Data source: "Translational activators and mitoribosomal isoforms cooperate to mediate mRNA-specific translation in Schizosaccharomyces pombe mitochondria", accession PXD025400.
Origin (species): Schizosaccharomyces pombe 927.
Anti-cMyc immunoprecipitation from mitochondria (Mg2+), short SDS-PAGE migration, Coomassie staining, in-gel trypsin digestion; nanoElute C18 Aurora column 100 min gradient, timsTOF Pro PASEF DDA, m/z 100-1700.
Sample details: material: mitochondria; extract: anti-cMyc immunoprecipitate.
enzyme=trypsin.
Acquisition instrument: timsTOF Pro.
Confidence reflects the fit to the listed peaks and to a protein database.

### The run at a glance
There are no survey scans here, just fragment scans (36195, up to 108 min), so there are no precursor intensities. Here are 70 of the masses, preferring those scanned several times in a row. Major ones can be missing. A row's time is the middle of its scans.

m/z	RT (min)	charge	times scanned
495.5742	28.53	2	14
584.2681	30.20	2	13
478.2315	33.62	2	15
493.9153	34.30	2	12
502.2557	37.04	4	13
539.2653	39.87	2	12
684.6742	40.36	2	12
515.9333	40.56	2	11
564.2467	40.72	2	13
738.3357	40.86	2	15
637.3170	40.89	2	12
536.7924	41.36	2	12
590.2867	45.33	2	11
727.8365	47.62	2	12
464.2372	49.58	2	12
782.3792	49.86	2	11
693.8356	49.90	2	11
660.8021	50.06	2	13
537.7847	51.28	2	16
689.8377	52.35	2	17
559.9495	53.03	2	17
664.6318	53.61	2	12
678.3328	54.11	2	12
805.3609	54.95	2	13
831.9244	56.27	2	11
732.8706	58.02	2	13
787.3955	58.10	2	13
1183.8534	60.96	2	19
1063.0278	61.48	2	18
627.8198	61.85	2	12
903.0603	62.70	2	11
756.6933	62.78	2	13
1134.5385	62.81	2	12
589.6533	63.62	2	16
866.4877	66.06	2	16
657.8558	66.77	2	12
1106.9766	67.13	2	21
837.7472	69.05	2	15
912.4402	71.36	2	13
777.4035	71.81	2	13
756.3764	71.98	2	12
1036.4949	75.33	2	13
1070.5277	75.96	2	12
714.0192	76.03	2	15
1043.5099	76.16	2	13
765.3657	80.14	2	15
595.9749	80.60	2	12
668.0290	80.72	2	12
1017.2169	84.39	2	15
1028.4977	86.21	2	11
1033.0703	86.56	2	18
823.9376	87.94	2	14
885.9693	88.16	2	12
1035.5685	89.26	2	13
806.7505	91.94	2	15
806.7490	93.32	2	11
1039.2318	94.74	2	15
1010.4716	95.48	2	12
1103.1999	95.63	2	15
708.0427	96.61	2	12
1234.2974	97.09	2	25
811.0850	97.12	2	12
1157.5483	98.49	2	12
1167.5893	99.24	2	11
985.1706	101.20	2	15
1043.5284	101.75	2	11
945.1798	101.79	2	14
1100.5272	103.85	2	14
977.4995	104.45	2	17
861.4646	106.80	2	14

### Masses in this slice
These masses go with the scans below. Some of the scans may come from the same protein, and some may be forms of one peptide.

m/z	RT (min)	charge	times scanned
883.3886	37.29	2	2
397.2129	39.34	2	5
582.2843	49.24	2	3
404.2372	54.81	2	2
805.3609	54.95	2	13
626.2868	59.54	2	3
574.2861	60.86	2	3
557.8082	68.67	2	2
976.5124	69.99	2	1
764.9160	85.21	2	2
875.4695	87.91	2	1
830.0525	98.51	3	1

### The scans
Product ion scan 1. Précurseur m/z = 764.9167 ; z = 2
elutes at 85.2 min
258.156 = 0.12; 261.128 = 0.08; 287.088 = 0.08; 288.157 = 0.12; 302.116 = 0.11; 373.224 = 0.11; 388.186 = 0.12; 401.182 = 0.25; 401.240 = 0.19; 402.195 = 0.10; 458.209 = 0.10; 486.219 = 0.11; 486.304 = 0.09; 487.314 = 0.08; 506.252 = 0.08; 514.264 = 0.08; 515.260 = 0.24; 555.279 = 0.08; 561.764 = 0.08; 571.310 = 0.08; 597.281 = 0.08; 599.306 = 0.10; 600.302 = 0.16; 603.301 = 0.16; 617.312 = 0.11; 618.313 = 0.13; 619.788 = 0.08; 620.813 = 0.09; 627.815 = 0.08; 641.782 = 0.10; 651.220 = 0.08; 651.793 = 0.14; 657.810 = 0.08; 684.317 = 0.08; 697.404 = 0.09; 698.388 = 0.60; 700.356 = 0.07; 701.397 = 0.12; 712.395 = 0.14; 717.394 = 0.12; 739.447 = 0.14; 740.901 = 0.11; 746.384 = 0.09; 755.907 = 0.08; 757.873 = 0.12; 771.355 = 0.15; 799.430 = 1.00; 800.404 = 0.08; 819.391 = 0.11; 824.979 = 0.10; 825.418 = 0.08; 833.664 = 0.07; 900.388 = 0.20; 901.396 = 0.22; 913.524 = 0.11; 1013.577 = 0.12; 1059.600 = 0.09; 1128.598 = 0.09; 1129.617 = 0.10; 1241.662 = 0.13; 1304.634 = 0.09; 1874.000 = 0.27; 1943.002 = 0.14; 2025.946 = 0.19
Best hit: SSILDTLTPDIPTR (high)
Annotation:
258.156	y2-H2O
288.157	b3
373.224	y3
401.240	b4
486.304	y4
599.306	b6-H2O
617.312	b6
698.388	y6
712.395	b7-H2O
755.907	parent-H2O²⁺
799.430	y7
1013.577	y9
1128.598	y10
1241.662	y11

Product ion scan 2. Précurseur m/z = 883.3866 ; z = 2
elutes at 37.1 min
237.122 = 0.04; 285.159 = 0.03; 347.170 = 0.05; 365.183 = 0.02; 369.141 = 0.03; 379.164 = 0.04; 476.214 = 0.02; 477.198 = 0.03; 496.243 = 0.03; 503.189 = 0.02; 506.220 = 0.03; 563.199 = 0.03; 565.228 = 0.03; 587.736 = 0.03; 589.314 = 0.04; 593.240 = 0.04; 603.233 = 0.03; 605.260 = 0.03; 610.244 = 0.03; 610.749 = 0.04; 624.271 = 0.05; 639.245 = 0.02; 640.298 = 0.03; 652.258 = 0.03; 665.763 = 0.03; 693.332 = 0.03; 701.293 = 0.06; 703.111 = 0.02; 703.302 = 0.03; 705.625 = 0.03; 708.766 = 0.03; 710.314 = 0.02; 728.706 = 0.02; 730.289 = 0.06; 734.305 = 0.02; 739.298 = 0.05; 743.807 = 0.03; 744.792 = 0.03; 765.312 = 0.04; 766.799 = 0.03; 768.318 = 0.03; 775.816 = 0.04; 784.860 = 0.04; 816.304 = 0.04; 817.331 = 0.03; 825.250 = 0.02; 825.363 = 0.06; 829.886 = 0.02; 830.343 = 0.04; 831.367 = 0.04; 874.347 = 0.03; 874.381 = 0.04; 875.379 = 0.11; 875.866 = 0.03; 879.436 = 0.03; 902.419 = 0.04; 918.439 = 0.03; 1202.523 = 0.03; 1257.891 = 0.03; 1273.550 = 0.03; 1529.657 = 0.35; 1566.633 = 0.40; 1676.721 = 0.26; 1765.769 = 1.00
Best hit: AKPESSYHDQEEQFA (fairly high)
Annotation:
237.122	y2
347.170	y3-H2O
365.183	y3
476.214	y4-H2O
477.198	y4-NH3
496.243	b5-NH3
503.189	internal SYHD
605.260	y5-H2O
701.293	b12²⁺
734.305	y6-NH3
830.343	b14-NH3²⁺
874.381	parent-H2O²⁺
1529.657	b13
1566.633	y13
1676.721	b14
1765.769	parent

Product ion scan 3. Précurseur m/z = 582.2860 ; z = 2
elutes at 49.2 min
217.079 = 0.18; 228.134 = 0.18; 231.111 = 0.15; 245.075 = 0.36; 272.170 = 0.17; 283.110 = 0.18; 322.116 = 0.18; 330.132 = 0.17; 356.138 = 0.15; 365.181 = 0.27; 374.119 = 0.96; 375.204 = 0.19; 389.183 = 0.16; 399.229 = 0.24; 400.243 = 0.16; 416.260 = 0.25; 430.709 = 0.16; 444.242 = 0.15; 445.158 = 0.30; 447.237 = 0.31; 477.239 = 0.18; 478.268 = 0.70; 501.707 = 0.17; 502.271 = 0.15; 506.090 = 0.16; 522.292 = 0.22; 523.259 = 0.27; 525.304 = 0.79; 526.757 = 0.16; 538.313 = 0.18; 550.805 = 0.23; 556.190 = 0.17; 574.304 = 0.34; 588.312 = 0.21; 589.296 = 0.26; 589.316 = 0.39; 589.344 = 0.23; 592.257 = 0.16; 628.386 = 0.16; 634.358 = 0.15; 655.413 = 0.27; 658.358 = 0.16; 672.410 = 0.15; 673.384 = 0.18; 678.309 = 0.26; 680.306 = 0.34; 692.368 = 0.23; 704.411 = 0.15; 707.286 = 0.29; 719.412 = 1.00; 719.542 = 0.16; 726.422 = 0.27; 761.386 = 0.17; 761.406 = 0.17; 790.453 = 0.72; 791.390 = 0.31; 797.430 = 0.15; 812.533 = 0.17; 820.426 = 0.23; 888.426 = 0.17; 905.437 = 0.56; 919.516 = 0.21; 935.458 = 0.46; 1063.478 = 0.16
Best hit: DEEALQIM(ox)AK (high)
Annotation:
217.079	a2
245.075	b2
330.132	internal EEA
365.181	y3
374.119	b3
389.183	internal QIM(ox)
445.158	b4
478.268	y4
502.271	internal LQIM(ox)
589.296	y5-NH3
655.413	y6-CH4SO
719.412	y6
790.453	y7

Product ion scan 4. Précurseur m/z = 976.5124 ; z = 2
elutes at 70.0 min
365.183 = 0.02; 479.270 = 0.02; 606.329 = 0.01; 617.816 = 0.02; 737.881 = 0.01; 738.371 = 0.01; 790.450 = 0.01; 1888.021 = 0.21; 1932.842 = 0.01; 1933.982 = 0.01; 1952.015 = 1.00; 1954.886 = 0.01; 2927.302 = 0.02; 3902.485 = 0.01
Best hit: YLISVGRDEEALQIM(ox)AK (fairly high)
Annotation:
365.183	y3
606.329	y5
737.881	b13²⁺
790.450	y7
1952.015	parent

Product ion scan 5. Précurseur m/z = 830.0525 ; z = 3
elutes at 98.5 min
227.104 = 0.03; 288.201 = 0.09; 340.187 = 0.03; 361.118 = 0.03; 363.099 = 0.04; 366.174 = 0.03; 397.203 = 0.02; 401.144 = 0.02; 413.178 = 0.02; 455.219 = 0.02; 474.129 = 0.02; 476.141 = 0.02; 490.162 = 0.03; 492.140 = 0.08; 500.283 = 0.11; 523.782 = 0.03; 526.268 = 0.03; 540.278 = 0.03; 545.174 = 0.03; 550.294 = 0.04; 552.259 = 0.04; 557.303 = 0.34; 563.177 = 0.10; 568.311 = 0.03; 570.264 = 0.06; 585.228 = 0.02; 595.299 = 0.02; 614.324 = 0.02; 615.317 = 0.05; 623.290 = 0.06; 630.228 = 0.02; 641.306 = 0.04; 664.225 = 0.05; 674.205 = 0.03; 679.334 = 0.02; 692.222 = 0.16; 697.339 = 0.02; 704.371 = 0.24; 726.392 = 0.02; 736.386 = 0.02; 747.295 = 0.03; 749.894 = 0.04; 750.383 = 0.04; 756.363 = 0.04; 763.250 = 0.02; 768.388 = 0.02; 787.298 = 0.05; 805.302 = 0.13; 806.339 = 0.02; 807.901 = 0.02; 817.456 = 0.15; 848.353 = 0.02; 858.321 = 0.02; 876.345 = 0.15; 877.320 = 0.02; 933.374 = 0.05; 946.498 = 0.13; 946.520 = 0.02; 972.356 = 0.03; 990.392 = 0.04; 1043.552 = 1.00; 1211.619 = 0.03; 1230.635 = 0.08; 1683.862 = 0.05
Best hit: SDC(cam)EAELAGGPATWPEIFGPDIR (high)
Annotation:
227.104	internal PE
288.201	y2
340.187	internal PEI
361.118	internal C(cam)EA
363.099	b3
474.129	b4-H2O
490.162	internal C(cam)EAE
492.140	b4
500.283	y4
526.268	internal WPEI
540.278	y5-NH3
545.174	b5-H2O
557.303	y5
563.177	b5
615.317	y10²⁺
664.225	a6
674.205	b6-H2O
692.222	b6
704.371	y6
749.894	y13²⁺
787.298	b7-H2O
805.302	b7
817.456	y7
858.321	b8-H2O
876.345	b8
933.374	b9
946.498	y8
972.356	b10-H2O
990.392	b10
1043.552	y9
1211.619	y10-H2O
1683.862	y16

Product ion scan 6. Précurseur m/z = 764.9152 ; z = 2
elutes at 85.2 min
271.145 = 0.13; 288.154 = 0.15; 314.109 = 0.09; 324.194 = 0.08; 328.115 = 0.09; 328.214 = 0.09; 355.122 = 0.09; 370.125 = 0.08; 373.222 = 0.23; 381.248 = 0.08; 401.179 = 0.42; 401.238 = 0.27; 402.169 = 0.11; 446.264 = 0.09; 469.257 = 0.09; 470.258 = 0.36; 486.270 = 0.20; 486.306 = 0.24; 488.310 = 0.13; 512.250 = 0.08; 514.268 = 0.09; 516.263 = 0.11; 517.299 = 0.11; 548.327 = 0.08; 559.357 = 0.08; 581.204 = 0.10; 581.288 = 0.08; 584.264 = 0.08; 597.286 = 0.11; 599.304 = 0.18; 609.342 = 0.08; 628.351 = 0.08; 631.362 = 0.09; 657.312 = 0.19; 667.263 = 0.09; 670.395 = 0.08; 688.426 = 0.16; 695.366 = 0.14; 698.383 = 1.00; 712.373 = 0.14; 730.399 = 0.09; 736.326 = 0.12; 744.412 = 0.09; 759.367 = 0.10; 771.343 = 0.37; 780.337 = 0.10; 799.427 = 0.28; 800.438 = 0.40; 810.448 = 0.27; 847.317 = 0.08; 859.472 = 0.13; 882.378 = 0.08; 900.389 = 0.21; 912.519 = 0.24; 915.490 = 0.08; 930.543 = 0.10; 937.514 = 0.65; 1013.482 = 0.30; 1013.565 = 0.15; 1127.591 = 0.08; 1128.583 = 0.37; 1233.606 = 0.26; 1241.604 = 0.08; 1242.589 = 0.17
Same precursor as scan 1 and at about the same time. Shared peaks include that scan's b3, b4, y3, y4, y6, y7, y9 and y10.
Best hit: SSILDTLTPDIPTR (high)
Annotation:
288.154	b3
373.222	y3
401.238	b4
486.306	y4
516.263	b5
599.304	b6-H2O
698.383	y6
730.399	b7
799.427	y7
912.519	y8
1013.565	y9
1128.583	y10
Likely interfering peptide: VWDILESSFESSK/2 at m/z 763.87, with b3 401.179, b4 514.268, y5 597.286, y8 900.389, y9 1013.482

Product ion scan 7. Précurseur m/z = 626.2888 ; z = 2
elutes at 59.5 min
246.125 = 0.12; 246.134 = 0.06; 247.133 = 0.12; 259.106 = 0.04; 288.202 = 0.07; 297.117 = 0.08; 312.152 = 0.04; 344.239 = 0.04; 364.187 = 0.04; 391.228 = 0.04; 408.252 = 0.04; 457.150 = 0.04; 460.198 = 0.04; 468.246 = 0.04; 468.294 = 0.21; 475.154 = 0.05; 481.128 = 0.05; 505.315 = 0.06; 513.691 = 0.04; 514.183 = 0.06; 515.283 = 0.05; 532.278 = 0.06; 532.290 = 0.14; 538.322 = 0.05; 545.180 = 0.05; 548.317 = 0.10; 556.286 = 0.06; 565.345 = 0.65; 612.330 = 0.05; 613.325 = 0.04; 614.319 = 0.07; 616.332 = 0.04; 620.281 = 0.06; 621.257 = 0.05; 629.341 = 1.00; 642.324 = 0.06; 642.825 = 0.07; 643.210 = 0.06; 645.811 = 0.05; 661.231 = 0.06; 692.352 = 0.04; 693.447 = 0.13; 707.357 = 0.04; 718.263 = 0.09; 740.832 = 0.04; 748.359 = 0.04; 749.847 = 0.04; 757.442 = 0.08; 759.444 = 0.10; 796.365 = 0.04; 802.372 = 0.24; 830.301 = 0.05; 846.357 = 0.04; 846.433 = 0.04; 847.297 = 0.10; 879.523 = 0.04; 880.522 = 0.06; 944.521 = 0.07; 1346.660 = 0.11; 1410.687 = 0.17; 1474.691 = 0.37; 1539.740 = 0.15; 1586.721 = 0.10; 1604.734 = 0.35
Best hit: no peptide assigned

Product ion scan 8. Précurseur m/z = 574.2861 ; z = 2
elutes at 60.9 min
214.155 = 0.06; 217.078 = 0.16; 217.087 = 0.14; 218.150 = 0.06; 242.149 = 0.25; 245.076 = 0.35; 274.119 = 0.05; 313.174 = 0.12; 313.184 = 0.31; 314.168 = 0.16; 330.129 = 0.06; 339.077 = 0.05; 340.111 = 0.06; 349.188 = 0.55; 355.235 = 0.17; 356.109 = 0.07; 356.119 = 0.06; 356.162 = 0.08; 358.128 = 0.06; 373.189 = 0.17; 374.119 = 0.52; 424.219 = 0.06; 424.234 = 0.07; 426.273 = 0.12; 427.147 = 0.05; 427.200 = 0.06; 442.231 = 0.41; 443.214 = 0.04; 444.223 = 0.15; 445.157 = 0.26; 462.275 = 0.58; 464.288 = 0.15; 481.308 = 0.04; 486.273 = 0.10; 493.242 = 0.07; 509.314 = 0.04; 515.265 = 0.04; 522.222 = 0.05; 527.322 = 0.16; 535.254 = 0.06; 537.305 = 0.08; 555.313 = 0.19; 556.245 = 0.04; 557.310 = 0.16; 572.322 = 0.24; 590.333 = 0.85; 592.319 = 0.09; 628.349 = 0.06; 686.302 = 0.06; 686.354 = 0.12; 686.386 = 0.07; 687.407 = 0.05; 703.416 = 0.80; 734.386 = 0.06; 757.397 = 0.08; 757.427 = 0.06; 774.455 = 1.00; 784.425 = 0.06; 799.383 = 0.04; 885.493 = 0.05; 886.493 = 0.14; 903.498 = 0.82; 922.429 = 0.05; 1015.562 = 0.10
Compared with scan 3, this peptide measures about 16.00 Da lighter. Recurring here: scan 3's b2, b3 and b4. Shifted by that mass: that scan's y3 to 349.188, y4 to 462.275, y6 to 703.416, y7 to 774.455.
Best hit: DEEALQIMAK (high)
Annotation:
214.155	internal LQ-CO
218.150	y2
242.149	internal LQ
245.076	b2
314.168	internal EAL
330.129	internal EEA
349.188	y3
355.235	internal LQI
356.109	b3-H2O
373.189	internal QIM
374.119	b3
426.273	internal ALQI
427.147	b4-H2O
442.231	internal EALQ
443.214	internal EEAL
445.157	b4
462.275	y4
486.273	internal LQIM
590.333	y5
686.302	b6
686.386	y6-NH3
703.416	y6
757.427	y7-NH3
774.455	y7
799.383	b7
885.493	y8-H2O
903.498	y8

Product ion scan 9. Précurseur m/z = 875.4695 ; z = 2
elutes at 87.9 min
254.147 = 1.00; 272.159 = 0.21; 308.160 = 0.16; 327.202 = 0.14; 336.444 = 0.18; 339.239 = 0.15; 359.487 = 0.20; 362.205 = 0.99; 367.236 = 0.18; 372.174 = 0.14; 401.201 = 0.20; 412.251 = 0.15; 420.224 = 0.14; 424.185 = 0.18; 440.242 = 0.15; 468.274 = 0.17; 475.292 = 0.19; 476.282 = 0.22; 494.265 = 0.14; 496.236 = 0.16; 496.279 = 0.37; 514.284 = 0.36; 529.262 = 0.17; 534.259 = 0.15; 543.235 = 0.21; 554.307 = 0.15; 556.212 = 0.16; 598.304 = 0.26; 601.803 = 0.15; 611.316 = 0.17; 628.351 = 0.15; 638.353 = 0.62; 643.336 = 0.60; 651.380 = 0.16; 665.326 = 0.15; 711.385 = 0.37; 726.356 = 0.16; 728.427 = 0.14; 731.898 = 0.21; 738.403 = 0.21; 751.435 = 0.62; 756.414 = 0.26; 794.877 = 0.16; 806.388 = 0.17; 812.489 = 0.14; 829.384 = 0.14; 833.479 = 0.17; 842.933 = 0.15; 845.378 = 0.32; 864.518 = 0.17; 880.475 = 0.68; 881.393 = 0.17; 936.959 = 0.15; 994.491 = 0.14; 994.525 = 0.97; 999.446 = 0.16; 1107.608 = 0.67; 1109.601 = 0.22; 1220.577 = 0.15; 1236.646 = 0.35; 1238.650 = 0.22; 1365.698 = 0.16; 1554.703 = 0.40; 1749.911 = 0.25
Best hit: GLTLEEINELYISGAK (low); else GLTLEEINELYLSGAK (low)
I/L variants: identical fragment masses.
Annotation (best match):
254.147	b3-H2O
272.159	b3
362.205	y4
367.236	b4-H2O
475.292	y5
496.279	b5-H2O
514.284	b5
554.307	y10²⁺
638.353	y6
643.336	b6
738.403	b7-H2O
751.435	y7
756.414	b7
880.475	y8
994.525	y9
1107.608	y10
1236.646	y11
1365.698	y12

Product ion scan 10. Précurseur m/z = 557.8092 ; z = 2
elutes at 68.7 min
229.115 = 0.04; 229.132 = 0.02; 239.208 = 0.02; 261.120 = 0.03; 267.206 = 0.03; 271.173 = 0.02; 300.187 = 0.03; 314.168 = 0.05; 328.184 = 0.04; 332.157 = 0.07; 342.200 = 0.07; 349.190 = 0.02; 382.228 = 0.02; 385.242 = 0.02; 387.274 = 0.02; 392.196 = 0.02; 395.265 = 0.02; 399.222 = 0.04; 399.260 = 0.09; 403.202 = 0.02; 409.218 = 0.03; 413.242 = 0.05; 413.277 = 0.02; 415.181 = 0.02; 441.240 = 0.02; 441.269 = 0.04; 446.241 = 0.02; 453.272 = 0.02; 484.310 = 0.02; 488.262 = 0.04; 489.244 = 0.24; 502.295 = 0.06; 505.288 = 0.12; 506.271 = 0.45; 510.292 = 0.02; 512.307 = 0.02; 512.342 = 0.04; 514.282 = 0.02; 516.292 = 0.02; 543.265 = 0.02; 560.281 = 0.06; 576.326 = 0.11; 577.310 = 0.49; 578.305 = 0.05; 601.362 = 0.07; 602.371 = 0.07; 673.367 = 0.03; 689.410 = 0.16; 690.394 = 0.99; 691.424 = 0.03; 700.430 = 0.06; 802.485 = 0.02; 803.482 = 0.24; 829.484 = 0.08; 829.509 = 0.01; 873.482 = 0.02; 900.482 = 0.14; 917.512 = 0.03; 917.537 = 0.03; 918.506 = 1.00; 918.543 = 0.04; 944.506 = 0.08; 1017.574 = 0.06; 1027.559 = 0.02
Best hit: AVDEVVDVLR (fairly high)
Annotation:
271.173	y2-NH3
387.274	y3
415.181	b4
502.295	y4
601.362	y5
700.430	y6
829.484	y7
944.506	y8

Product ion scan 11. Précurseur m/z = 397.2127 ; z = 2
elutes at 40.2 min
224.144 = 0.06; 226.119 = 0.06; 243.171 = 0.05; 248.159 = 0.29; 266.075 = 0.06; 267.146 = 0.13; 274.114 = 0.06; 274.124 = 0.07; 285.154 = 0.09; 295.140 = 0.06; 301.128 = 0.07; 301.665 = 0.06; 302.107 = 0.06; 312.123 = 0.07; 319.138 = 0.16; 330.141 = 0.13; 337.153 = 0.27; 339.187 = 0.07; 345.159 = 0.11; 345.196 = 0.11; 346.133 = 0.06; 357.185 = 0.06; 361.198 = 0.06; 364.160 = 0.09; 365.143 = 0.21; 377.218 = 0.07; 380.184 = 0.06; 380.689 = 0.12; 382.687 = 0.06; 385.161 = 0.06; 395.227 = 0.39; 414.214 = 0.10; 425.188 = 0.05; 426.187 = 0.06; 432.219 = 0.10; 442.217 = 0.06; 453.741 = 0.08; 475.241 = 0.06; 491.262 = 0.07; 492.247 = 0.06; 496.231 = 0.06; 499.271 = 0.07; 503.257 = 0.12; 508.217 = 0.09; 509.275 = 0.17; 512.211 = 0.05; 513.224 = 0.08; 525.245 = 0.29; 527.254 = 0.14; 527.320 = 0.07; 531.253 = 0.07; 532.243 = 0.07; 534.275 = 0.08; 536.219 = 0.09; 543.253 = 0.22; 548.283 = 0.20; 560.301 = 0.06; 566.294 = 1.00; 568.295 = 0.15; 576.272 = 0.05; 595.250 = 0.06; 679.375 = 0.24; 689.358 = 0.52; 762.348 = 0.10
Best hit: NLGNFTK (high)
Annotation:
248.159	y2
267.146	b3-H2O
285.154	b3
319.138	internal GNF
377.218	y3-H2O
395.227	y3
491.262	y4-H2O
492.247	y4-NH3
509.275	y4
548.283	y5-H2O
566.294	y5
679.375	y6

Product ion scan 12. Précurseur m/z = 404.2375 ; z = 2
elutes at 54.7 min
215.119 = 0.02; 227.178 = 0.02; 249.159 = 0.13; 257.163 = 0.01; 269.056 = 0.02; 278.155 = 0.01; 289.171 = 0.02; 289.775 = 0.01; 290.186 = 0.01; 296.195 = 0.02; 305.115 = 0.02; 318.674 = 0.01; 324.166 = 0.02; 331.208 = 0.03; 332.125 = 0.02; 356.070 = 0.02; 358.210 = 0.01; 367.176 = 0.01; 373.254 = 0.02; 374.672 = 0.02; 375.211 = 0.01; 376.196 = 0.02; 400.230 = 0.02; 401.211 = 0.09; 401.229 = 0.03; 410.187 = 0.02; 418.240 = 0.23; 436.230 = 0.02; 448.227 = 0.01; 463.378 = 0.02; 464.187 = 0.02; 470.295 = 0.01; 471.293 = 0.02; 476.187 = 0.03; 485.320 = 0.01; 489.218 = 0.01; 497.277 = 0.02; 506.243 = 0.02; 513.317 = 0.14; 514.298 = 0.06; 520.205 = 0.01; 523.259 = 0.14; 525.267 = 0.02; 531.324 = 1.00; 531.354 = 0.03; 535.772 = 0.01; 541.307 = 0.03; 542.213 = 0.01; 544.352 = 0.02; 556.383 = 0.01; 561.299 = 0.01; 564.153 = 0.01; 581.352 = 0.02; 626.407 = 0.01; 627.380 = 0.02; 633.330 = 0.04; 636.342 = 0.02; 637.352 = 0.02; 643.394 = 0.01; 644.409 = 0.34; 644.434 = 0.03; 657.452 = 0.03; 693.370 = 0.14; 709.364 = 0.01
Best hit: YLISVGR (fairly high)
Annotation:
249.159	a2
257.163	y5-H2O²⁺
331.208	y3
400.230	y4-H2O
401.211	y4-NH3
418.240	y4
513.317	y5-H2O
514.298	y5-NH3
531.324	y5
626.407	y6-H2O
627.380	y6-NH3
644.409	y6

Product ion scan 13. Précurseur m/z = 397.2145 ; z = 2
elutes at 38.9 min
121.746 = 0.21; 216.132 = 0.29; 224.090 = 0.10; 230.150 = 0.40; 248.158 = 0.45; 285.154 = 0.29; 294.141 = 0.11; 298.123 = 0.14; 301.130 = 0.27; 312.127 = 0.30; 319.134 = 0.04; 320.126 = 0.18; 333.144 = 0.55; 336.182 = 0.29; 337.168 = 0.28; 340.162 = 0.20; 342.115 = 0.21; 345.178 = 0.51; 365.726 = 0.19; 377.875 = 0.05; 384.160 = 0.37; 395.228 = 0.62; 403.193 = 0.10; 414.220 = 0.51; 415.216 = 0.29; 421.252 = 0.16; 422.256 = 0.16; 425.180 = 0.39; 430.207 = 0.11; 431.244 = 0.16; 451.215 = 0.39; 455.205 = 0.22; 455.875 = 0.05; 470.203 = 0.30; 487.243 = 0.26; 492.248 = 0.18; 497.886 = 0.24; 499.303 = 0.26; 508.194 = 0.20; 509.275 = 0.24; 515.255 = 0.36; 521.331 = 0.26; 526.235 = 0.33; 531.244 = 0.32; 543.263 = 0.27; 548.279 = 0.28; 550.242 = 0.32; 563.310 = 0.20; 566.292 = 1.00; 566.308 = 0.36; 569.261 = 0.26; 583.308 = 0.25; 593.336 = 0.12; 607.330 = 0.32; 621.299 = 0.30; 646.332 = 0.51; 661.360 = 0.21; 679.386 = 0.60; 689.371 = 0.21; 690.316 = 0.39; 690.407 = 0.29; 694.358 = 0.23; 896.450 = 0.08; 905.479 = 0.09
The same precursor as scan 11. Shared peaks include that scan's b3, y2, y3, y4, y5 and y6.
Best hit: NLGNFTK (high)
Annotation:
230.150	y2-H2O
248.158	y2
285.154	b3
395.228	y3
492.248	y4-NH3
509.275	y4
548.279	y5-H2O
566.292	y5
661.360	y6-H2O
679.386	y6

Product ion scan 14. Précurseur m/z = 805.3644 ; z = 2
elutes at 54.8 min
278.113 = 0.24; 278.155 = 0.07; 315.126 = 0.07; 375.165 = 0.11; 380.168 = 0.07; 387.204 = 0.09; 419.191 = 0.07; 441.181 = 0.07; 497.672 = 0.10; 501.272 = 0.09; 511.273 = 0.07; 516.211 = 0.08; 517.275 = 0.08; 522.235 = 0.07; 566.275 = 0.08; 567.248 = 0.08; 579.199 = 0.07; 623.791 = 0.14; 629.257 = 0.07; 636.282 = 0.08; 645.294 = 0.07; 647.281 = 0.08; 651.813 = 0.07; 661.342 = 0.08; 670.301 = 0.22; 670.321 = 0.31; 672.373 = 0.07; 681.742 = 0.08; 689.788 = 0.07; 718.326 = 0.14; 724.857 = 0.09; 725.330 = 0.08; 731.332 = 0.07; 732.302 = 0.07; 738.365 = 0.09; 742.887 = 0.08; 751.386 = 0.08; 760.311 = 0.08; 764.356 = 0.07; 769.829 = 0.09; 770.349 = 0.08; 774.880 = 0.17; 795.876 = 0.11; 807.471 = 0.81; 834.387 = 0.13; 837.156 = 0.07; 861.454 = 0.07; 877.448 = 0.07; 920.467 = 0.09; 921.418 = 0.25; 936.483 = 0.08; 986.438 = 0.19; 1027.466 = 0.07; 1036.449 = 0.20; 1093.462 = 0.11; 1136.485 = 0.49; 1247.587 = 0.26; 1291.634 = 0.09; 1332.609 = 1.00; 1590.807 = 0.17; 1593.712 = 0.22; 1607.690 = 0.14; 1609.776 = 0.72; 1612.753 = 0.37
Best hit: YNPVTDSYSYSSAR (fairly high)
Annotation:
278.113	b2
375.165	b3
670.321	y6
760.311	b7-NH3
1136.485	y10
1332.609	y12

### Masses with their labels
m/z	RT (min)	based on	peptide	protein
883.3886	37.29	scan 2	AKPESSYHDQEEQFA	ght5
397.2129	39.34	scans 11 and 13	NLGNFTK	ght5
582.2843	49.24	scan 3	DEEALQIM(ox)AK	ght5
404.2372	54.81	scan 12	YLISVGR	ght5
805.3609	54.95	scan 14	YNPVTDSYSYSSAR	ght5
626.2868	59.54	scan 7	not assigned	-
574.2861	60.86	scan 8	DEEALQIMAK	ght5
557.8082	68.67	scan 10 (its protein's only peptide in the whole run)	AVDEVVDVLR	mrpl31 (rests on one peptide)
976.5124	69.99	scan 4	YLISVGRDEEALQIM(ox)AK	ght5
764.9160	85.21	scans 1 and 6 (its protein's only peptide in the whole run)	SSILDTLTPDIPTR	vps38 (rests on one peptide)
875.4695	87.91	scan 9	GLTLEEINELYISGAK (I or L uncertain)	ght5 (or a close relative)
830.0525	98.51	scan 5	SDC(cam)EAELAGGPATWPEIFGPDIR	ght5

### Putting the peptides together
- Scans 2, 3, 4, 5, 8, 9, 11, 12, 13 and 14: 8 peptides of High-affinity glucose transporter ght5 (ght5, P78831). These scans cover residues 44-57, 205-221, 241-263, 457-472, 480-486 and 532-546 of its 546 residues. 1 of the peptides could also come from a close relative.